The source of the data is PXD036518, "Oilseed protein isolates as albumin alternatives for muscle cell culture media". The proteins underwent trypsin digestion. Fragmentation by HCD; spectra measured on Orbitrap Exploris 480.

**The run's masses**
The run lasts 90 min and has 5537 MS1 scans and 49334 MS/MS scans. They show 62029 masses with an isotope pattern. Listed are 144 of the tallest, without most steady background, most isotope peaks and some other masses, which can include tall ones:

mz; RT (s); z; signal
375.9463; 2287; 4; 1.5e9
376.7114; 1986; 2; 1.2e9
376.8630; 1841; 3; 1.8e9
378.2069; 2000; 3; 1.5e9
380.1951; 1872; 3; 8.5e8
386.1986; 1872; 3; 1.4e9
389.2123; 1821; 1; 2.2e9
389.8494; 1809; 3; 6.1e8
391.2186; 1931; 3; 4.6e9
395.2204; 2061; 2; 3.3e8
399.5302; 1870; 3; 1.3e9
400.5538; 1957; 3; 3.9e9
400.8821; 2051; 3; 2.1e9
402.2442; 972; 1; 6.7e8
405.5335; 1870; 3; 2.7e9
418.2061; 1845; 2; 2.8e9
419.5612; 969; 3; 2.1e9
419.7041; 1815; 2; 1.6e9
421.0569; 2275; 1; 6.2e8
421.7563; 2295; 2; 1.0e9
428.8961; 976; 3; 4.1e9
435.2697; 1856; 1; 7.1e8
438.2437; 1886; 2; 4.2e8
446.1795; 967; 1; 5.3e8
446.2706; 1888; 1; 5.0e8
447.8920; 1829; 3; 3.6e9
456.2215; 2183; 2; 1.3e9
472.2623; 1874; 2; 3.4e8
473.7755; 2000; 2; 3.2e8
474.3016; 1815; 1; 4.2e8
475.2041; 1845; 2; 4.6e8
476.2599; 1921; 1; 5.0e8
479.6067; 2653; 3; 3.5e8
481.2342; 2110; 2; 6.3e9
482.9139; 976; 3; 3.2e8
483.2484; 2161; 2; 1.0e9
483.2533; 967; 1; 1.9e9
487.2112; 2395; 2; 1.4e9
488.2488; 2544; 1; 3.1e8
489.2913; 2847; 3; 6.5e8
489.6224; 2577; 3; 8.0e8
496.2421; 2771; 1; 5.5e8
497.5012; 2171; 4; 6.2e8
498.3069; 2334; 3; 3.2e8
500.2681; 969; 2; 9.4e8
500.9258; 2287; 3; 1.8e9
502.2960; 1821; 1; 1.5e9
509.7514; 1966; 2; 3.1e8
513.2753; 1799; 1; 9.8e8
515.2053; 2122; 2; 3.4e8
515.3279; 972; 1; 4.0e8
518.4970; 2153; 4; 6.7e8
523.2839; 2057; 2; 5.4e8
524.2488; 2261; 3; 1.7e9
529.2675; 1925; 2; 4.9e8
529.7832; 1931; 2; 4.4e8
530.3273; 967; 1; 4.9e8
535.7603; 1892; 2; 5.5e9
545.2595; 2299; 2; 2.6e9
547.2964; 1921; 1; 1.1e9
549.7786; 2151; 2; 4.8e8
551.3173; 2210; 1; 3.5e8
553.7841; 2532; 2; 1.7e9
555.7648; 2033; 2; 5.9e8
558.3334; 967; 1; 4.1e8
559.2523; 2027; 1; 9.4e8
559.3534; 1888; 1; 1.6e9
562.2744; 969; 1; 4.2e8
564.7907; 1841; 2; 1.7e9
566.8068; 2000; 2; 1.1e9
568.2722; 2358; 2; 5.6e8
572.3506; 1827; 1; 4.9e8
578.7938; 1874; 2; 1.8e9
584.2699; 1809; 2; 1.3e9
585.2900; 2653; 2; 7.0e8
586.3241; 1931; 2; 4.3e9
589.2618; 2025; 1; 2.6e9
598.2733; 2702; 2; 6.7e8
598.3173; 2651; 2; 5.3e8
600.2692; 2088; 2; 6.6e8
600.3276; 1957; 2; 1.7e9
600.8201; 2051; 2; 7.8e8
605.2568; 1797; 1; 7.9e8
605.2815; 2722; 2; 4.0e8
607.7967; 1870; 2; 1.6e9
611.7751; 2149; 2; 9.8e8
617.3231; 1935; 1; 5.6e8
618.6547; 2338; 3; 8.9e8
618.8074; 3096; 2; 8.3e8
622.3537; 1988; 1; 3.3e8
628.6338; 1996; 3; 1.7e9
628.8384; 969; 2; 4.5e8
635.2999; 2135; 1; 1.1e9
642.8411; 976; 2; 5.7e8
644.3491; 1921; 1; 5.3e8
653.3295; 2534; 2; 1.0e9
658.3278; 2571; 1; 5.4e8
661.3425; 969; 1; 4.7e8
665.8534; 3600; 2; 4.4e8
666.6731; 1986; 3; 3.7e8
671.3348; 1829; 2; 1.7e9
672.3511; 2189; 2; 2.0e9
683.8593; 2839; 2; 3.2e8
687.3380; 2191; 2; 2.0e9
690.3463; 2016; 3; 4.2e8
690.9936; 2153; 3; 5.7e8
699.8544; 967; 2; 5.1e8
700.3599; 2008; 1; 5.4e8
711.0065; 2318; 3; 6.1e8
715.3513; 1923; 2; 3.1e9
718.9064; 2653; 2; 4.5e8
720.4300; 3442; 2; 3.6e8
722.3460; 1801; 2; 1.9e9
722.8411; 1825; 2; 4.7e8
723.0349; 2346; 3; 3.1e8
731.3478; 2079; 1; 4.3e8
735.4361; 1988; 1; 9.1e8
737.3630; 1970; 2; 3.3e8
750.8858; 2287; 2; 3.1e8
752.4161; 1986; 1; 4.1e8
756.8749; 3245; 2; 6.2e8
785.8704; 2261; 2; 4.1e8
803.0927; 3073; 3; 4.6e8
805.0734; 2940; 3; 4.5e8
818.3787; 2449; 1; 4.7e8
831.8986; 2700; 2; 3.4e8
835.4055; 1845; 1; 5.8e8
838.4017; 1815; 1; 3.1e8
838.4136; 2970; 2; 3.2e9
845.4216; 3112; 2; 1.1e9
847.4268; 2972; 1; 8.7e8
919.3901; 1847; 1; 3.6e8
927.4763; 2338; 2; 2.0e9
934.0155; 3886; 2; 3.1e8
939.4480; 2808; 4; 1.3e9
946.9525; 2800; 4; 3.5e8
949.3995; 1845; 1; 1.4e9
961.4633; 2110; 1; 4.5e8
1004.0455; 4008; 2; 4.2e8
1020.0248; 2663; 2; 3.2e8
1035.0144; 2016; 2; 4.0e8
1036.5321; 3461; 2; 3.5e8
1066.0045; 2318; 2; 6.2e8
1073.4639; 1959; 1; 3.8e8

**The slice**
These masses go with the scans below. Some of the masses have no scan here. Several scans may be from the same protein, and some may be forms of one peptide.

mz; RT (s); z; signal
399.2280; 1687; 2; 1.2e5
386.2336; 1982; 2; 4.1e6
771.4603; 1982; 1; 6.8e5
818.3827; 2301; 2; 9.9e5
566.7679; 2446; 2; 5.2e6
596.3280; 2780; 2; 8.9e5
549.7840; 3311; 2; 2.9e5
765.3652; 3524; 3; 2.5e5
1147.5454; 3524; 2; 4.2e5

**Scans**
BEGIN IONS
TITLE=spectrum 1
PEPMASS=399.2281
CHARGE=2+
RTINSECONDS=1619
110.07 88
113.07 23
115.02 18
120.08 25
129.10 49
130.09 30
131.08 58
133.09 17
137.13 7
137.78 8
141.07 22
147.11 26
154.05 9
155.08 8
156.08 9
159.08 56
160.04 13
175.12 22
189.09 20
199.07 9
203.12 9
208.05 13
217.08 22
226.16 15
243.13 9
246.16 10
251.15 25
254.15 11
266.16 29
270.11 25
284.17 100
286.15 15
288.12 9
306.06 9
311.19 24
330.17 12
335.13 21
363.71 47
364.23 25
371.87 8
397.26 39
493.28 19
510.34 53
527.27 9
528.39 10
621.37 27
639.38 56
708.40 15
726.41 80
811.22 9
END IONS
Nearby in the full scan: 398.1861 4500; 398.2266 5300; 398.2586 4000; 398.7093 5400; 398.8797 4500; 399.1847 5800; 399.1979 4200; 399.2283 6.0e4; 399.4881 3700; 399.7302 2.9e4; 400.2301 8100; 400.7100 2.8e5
Top hit: ASELLHK
Estimated confidence: good
Protein: Nudix hydrolase domain-containing protein (HID58_071796, A0ABQ7Z2T0)
Ions assigned: 147.11: y1 | 284.17: y2 | 397.26: y3 | 510.34: y4 | 639.38: y5 | 726.41: y6 | 363.71: y6++ | 159.08: b2 | 288.12: b3 | 129.10: y1-H2O | 130.09: y1-NH3 | 266.16: y2-H2O | 621.37: y5-H2O | 311.19: y5-H2O++ | 708.40: y6-H2O | 141.07: b2-H2O | 270.11: b3-H2O | 131.08: a2 | 189.09: int(SE-CO) | 199.07: int(SE-H2O) | 217.08: int(SE) | 243.13: int(EL) | 251.15: int(LH) | 330.17: int(SEL) | 364.23: int(LLH) | 493.28: int(ELLH) | 110.07: imm(H)

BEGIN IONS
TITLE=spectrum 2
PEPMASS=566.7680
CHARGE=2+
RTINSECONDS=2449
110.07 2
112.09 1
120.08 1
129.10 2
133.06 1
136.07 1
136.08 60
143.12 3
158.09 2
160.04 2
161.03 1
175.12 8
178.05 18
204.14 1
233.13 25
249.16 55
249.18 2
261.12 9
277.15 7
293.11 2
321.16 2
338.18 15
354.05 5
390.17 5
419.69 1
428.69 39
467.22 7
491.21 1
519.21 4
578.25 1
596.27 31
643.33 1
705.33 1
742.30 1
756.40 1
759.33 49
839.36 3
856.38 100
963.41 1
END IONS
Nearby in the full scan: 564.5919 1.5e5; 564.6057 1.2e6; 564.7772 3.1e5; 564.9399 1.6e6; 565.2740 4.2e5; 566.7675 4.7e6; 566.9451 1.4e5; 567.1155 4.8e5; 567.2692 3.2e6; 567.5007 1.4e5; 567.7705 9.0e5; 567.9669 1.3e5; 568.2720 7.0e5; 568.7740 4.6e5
Top hit: YIPYEEYR
Estimated confidence: firm
Protein: Nudix hydrolase domain-containing protein (HID58_071796, A0ABQ7Z2T0)
Ions assigned: 175.12: y1 | 338.18: y2 | 467.22: y3 | 596.27: y4 | 759.33: y5 | 856.38: y6 | 428.69: y6++ | 277.15: b2 | 158.09: y1-NH3 | 321.16: y2-NH3 | 578.25: y4-H2O | 742.30: y5-NH3 | 839.36: y6-NH3 | 419.69: y6-H2O++ | 249.16: a2 | 233.13: int(PY-CO) | 261.12: int(PY) | 293.11: int(YE) | 390.17: int(PYE) | 519.21: int(PYEE) | 112.09: imm(R-NH3) | 136.08: imm(Y)

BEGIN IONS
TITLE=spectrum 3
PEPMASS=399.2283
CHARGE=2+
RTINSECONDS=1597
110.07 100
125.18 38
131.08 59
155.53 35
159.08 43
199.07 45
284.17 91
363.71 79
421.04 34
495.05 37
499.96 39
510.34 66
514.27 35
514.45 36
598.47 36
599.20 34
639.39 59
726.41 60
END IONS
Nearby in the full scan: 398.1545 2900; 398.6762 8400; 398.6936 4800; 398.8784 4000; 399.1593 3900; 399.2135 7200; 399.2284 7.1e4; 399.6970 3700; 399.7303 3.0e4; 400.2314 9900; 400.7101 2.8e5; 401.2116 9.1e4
Same precursor as scan 1 and at about the same time. The peaks in common include that scan's b2, y2, y4, y5, y6 and y6++.
Top hit: ASELLHK
Estimated confidence: good
Protein: Nudix hydrolase domain-containing protein (HID58_071796, A0ABQ7Z2T0)
Ions assigned: 284.17: y2 | 510.34: y4 | 639.39: y5 | 726.41: y6 | 363.71: y6++ | 159.08: b2 | 131.08: a2 | 110.07: imm(H)

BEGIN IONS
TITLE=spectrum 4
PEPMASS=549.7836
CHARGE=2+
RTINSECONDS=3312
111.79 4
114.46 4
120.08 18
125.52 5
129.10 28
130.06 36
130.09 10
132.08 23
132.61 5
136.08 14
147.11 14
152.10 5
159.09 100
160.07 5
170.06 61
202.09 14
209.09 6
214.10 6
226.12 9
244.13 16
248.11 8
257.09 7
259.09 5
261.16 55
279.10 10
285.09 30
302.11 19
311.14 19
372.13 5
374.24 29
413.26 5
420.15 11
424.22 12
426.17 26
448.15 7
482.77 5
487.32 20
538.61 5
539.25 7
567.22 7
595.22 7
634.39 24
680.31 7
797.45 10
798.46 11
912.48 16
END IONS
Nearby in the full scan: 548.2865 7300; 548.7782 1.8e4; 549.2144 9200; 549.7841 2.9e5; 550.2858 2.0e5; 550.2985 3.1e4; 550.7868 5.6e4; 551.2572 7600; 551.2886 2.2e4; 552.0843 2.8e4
Top hit: WDYFLINK
Estimated confidence: firm
Protein: Nudix hydrolase domain-containing protein (HID58_071796, A0ABQ7Z2T0)
Ions assigned: 147.11: y1 | 261.16: y2 | 374.24: y3 | 487.32: y4 | 634.39: y5 | 797.45: y6 | 912.48: y7 | 302.11: b2 | 129.10: y1-H2O | 130.09: y1-NH3 | 244.13: y2-NH3 | 279.10: int(DY) | 311.14: int(YF) | 424.22: int(YFL) | 426.17: int(DYF) | 539.25: int(DYFL) | 120.08: imm(F) | 136.08: imm(Y) | 159.09: imm(W)

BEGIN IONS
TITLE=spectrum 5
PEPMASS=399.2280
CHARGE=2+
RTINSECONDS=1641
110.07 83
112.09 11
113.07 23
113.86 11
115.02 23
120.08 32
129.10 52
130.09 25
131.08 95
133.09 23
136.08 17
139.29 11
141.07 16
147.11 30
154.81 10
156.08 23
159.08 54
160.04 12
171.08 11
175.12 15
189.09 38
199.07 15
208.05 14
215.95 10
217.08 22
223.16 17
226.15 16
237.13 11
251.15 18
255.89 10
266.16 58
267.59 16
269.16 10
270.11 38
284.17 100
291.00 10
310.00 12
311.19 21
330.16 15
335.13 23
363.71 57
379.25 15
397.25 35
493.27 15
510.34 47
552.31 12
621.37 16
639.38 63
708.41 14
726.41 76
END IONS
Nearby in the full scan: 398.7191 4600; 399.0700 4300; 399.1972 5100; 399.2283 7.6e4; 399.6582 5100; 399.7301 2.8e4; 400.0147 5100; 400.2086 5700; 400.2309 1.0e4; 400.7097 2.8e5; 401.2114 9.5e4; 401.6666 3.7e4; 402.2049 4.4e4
Same precursor as scan 1 and at about the same time. The peaks in common include that scan's b2, y1, y2, y3, y4, y5, y6 and y6++.
Top hit: ASELLHK
Estimated confidence: firm
Protein: Nudix hydrolase domain-containing protein (HID58_071796, A0ABQ7Z2T0)
Ions assigned: 147.11: y1 | 284.17: y2 | 397.25: y3 | 510.34: y4 | 639.38: y5 | 726.41: y6 | 363.71: y6++ | 159.08: b2 | 129.10: y1-H2O | 130.09: y1-NH3 | 266.16: y2-H2O | 379.25: y3-H2O | 621.37: y5-H2O | 311.19: y5-H2O++ | 708.41: y6-H2O | 141.07: b2-H2O | 270.11: b3-H2O | 131.08: a2 | 189.09: int(SE-CO) | 199.07: int(SE-H2O) | 217.08: int(SE) | 223.16: int(LH-CO) | 251.15: int(LH) | 330.16: int(SEL) | 493.27: int(ELLH) | 110.07: imm(H)

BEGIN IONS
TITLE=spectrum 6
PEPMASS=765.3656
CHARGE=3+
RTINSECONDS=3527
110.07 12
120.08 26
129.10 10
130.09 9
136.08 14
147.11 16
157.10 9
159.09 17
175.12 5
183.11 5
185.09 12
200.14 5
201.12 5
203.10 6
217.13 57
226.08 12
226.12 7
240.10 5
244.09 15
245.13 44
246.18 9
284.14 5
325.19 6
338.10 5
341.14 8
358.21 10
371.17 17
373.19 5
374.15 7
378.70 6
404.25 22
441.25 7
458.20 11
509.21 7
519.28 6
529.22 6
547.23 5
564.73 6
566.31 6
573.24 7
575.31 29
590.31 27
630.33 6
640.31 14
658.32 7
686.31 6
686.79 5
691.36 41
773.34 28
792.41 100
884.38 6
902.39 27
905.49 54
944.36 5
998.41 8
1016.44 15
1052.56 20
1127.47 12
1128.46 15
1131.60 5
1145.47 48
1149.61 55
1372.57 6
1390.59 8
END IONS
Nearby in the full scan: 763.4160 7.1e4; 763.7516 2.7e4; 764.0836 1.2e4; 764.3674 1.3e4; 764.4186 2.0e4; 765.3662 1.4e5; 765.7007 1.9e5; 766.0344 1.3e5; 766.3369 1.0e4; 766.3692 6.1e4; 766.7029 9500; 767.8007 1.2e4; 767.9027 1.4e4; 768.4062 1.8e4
Top hit: SPWSSLDENEPFLTTADSAVK
Estimated confidence: firm
Protein: Nudix hydrolase domain-containing protein (HID58_071796, A0ABQ7Z2T0)
Ions assigned: 147.11: y1 | 246.18: y2 | 404.25: y4 | 519.28: y5 | 590.31: y6 | 691.36: y7 | 792.41: y8 | 905.49: y9 | 1052.56: y10 | 1149.61: y11 | 575.31: y11++ | 185.09: b2 | 371.17: b3 | 458.20: b4 | 658.32: b6 | 773.34: b7 | 902.39: b8 | 1016.44: b9 | 1145.47: b10 | 129.10: y1-H2O | 130.09: y1-NH3 | 1131.60: y11-H2O | 566.31: y11-H2O++ | 640.31: b6-H2O | 884.38: b8-H2O | 998.41: b9-H2O | 1127.47: b10-H2O | 1128.46: b10-NH3 | 1372.57: b12-NH3 | 157.10: a2 | 630.33: a6 | 183.11: int(SL-H2O) | 201.12: int(SL) | 203.10: int(TT) | 217.13: int(PF-CO) | 226.08: int(EN-H2O) | 244.09: int(EN) | 245.13: int(PF) | 284.14: int(PW) | 341.14: int(NEP) | 358.21: int(PFL) | 686.31: int(PWSSLD) | 120.08: imm(F) | 159.09: imm(W)

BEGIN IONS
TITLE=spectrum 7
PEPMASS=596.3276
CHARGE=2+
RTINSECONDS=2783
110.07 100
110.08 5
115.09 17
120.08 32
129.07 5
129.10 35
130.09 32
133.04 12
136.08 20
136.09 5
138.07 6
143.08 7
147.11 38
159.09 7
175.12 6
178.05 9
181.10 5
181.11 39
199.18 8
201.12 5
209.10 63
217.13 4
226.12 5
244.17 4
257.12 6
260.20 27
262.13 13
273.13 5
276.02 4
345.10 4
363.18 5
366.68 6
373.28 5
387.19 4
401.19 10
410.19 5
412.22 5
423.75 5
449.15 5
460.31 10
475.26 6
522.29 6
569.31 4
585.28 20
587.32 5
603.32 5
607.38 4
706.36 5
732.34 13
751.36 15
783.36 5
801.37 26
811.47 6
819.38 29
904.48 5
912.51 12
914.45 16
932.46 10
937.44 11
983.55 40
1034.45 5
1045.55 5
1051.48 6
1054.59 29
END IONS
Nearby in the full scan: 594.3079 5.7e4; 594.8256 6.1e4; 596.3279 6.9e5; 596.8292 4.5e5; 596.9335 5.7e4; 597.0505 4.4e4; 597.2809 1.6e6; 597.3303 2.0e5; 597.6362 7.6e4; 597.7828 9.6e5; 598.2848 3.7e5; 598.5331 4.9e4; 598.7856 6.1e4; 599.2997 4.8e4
Top hit: HAATGFFSIIK
Estimated confidence: firm
Protein: Nudix hydrolase domain-containing protein (HID58_071796, A0ABQ7Z2T0)
Ions assigned: 147.11: y1 | 260.20: y2 | 373.28: y3 | 460.31: y4 | 607.38: y5 | 811.47: y7 | 912.51: y8 | 983.55: y9 | 1054.59: y10 | 209.10: b2 | 585.28: b6 | 732.34: b7 | 366.68: b7++ | 819.38: b8 | 410.19: b8++ | 932.46: b9 | 1045.55: b10 | 129.10: y1-H2O | 130.09: y1-NH3 | 262.13: b3-H2O | 363.18: b4-H2O | 801.37: b8-H2O | 401.19: b8-H2O++ | 914.45: b9-H2O | 181.11: a2 | 587.32: precursor-H2O++ | 201.12: int(SI) | 110.07: imm(H) | 120.08: imm(F)
Probably co-isolated: AANWNDDFIK (2+, m/z 597.28): 143.08: b2 | 257.12: b3 | 522.29: y4 | 751.36: y6 | 937.44: y7 | 1051.48: y8

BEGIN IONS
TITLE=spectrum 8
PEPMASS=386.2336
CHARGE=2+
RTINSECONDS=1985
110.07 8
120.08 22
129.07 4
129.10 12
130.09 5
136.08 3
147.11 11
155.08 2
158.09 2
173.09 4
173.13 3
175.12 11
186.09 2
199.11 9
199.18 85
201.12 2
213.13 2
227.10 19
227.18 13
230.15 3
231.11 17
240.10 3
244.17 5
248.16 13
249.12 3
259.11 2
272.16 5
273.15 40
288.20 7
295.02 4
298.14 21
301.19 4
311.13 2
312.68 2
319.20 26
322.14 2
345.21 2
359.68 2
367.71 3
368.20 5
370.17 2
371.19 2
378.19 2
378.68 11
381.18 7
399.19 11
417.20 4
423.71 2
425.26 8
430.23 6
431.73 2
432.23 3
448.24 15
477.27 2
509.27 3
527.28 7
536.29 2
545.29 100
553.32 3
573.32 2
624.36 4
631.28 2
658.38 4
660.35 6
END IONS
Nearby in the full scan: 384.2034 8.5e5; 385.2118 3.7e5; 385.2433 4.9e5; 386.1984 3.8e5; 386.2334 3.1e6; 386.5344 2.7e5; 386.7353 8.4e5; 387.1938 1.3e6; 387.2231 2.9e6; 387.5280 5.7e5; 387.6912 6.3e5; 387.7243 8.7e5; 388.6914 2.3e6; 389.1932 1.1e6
Top hit: LLPEATK
Estimated confidence: good
Protein: Nudix hydrolase domain-containing protein (HID58_071796, A0ABQ7Z2T0)
Ions assigned: 147.11: y1 | 248.16: y2 | 319.20: y3 | 448.24: y4 | 545.29: y5 | 273.15: y5++ | 658.38: y6 | 227.18: b2 | 129.10: y1-H2O | 130.09: y1-NH3 | 230.15: y2-H2O | 301.19: y3-H2O | 430.23: y4-H2O | 527.28: y5-H2O | 199.18: a2 | 155.08: int(AT-H2O) | 173.09: int(AT) | 199.11: int(PE-CO) | 227.10: int(PE) | 298.14: int(PEA) | 399.19: int(PEAT)

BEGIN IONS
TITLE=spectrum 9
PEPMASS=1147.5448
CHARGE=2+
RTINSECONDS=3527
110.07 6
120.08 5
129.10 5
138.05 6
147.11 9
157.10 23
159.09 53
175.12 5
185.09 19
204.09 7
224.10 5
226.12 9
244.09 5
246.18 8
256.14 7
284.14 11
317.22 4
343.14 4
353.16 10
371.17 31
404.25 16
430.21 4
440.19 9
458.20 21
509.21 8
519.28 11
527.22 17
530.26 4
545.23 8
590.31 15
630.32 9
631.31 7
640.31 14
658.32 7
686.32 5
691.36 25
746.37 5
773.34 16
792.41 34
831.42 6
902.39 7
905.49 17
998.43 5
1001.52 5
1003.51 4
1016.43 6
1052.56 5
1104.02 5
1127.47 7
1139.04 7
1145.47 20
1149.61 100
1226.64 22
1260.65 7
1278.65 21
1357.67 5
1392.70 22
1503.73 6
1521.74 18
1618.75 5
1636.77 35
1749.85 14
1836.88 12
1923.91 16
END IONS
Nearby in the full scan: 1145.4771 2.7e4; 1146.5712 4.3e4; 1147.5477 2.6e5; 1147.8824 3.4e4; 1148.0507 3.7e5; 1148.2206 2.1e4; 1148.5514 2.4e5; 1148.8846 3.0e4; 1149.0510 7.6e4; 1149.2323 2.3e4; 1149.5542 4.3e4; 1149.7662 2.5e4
The same neutral mass as scan 6, in a different charge state and at about the same time. Recurring here: scan 6's y4, y5, y6, y7, y8, y9, y10 and y11.
Top hit: SPWSSLDENEPFLTTADSAVK
Estimated confidence: firm
Protein: Nudix hydrolase domain-containing protein (HID58_071796, A0ABQ7Z2T0)
Ions assigned: 147.11: y1 | 246.18: y2 | 317.22: y3 | 404.25: y4 | 519.28: y5 | 590.31: y6 | 691.36: y7 | 792.41: y8 | 905.49: y9 | 1052.56: y10 | 1149.61: y11 | 1278.65: y12 | 1392.70: y13 | 1521.74: y14 | 1636.77: y15 | 1749.85: y16 | 1836.88: y17 | 1923.91: y18 | 1104.02: y20++ | 185.09: b2 | 371.17: b3 | 458.20: b4 | 545.23: b5 | 658.32: b6 | 773.34: b7 | 902.39: b8 | 1016.43: b9 | 1145.47: b10 | 129.10: y1-H2O | 1260.65: y12-H2O | 1503.73: y14-H2O | 1618.75: y15-H2O | 353.16: b3-H2O | 440.19: b4-H2O | 527.22: b5-H2O | 640.31: b6-H2O | 998.43: b9-H2O | 1127.47: b10-H2O | 157.10: a2 | 430.21: a4 | 630.32: a6 | 244.09: int(EN) | 256.14: int(PW-CO) | 284.14: int(PW) | 686.32: int(PWSSLD) | 120.08: imm(F) | 159.09: imm(W)

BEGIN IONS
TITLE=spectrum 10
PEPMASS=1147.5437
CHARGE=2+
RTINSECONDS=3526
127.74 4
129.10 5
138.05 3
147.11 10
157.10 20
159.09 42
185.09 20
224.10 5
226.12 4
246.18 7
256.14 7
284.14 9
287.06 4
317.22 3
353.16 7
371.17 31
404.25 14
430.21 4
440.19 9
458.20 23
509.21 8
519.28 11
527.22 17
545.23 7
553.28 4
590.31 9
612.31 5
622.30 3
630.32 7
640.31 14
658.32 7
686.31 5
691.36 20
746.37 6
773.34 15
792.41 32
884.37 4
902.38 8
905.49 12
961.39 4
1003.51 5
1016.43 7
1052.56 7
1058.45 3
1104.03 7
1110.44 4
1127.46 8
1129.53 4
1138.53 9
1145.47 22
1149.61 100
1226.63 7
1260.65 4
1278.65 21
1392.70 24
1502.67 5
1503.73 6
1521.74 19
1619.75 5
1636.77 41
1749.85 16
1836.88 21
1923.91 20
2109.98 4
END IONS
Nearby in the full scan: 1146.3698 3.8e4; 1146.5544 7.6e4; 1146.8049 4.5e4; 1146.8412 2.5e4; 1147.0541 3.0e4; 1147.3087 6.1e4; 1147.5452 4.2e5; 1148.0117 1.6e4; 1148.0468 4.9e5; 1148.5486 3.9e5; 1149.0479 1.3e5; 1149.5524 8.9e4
Same neutral mass as scan 6, at another charge and at about the same time. The peaks in common include that scan's y4, y5, y6, y7, y8, y9, y10 and y11.
Top hit: SPWSSLDENEPFLTTADSAVK
Estimated confidence: firm
Protein: Nudix hydrolase domain-containing protein (HID58_071796, A0ABQ7Z2T0)
Ions assigned: 147.11: y1 | 246.18: y2 | 317.22: y3 | 404.25: y4 | 519.28: y5 | 590.31: y6 | 691.36: y7 | 792.41: y8 | 905.49: y9 | 1052.56: y10 | 1149.61: y11 | 1278.65: y12 | 1392.70: y13 | 1521.74: y14 | 1636.77: y15 | 1749.85: y16 | 1836.88: y17 | 1923.91: y18 | 2109.98: y19 | 1104.03: y20++ | 185.09: b2 | 371.17: b3 | 458.20: b4 | 545.23: b5 | 658.32: b6 | 773.34: b7 | 902.38: b8 | 1016.43: b9 | 1145.47: b10 | 1502.67: b13 | 129.10: y1-H2O | 1260.65: y12-H2O | 1503.73: y14-H2O | 1619.75: y15-NH3 | 353.16: b3-H2O | 440.19: b4-H2O | 527.22: b5-H2O | 640.31: b6-H2O | 884.37: b8-H2O | 1127.46: b10-H2O | 157.10: a2 | 430.21: a4 | 630.32: a6 | 1138.53: precursor-H2O++ | 256.14: int(PW-CO) | 284.14: int(PW) | 686.31: int(PWSSLD) | 159.09: imm(W)

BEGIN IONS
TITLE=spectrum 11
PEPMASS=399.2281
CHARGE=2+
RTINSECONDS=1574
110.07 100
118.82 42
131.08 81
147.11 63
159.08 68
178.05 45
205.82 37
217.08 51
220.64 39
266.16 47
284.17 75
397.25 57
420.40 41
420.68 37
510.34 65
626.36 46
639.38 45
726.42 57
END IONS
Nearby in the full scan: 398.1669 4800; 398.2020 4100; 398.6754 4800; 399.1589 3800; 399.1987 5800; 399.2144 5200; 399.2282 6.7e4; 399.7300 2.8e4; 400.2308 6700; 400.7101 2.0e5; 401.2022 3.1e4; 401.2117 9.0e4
The same precursor as scan 1. The peaks in common include that scan's b2, y1, y2, y3, y4, y5 and y6.
Top hit: ASELLHK
Estimated confidence: firm
Protein: Nudix hydrolase domain-containing protein (HID58_071796, A0ABQ7Z2T0)
Ions assigned: 147.11: y1 | 284.17: y2 | 397.25: y3 | 510.34: y4 | 639.38: y5 | 726.42: y6 | 159.08: b2 | 266.16: y2-H2O | 131.08: a2 | 217.08: int(SE) | 110.07: imm(H)

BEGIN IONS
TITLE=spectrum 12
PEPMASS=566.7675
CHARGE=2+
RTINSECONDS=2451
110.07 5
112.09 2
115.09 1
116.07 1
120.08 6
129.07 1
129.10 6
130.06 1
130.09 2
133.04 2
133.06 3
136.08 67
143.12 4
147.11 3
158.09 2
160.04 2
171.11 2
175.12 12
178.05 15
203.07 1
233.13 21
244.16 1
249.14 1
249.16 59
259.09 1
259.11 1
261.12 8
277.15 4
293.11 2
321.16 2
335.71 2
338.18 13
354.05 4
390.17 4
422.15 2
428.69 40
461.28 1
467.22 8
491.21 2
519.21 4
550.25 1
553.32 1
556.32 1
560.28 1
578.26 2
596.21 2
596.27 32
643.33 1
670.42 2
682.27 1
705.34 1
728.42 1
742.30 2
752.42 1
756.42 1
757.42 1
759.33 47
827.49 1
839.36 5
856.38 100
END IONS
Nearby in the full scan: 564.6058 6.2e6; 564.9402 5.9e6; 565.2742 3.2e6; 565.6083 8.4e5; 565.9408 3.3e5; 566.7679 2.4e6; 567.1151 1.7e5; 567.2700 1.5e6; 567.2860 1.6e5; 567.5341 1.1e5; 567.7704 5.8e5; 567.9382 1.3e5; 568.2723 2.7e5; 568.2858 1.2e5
Same precursor as scan 2 and at about the same time. Shared peaks include scan 2's b2, y1, y2, y3, y4, y5, y6 and y6++.
Top hit: YIPYEEYR
Estimated confidence: firm
Protein: Nudix hydrolase domain-containing protein (HID58_071796, A0ABQ7Z2T0)
Ions assigned: 175.12: y1 | 338.18: y2 | 467.22: y3 | 596.27: y4 | 759.33: y5 | 856.38: y6 | 428.69: y6++ | 277.15: b2 | 158.09: y1-NH3 | 321.16: y2-NH3 | 578.26: y4-H2O | 742.30: y5-NH3 | 839.36: y6-NH3 | 249.16: a2 | 233.13: int(PY-CO) | 259.09: int(EE) | 261.12: int(PY) | 293.11: int(YE) | 390.17: int(PYE) | 422.15: int(YEE) | 519.21: int(PYEE) | 682.27: int(PYEEY) | 112.09: imm(R-NH3) | 136.08: imm(Y)

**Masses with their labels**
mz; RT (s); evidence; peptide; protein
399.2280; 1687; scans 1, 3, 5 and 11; ASELLHK; Nudix hydrolase domain-containing protein (A0ABQ7Z2T0)
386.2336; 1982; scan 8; LLPEATK; Nudix hydrolase domain-containing protein (A0ABQ7Z2T0)
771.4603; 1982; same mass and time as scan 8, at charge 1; LLPEATK; Nudix hydrolase domain-containing protein (A0ABQ7Z2T0)
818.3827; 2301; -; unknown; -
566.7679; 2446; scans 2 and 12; YIPYEEYR; Nudix hydrolase domain-containing protein (A0ABQ7Z2T0)
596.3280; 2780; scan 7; HAATGFFSIIK; Nudix hydrolase domain-containing protein (A0ABQ7Z2T0)
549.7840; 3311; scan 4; WDYFLINK; Nudix hydrolase domain-containing protein (A0ABQ7Z2T0)
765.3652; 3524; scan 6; SPWSSLDENEPFLTTADSAVK; Nudix hydrolase domain-containing protein (A0ABQ7Z2T0)
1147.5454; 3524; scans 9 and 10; SPWSSLDENEPFLTTADSAVK; Nudix hydrolase domain-containing protein (A0ABQ7Z2T0)

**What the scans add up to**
- Scans 1, 2, 3, 4, 5, 6, 7, 8, 9, 10, 11 and 12: 6 peptides of Nudix hydrolase domain-containing protein (HID58_071796, A0ABQ7Z2T0). These scans cover residues 151-158, 269-304, 351-361 and 406-412 of its 776 residues.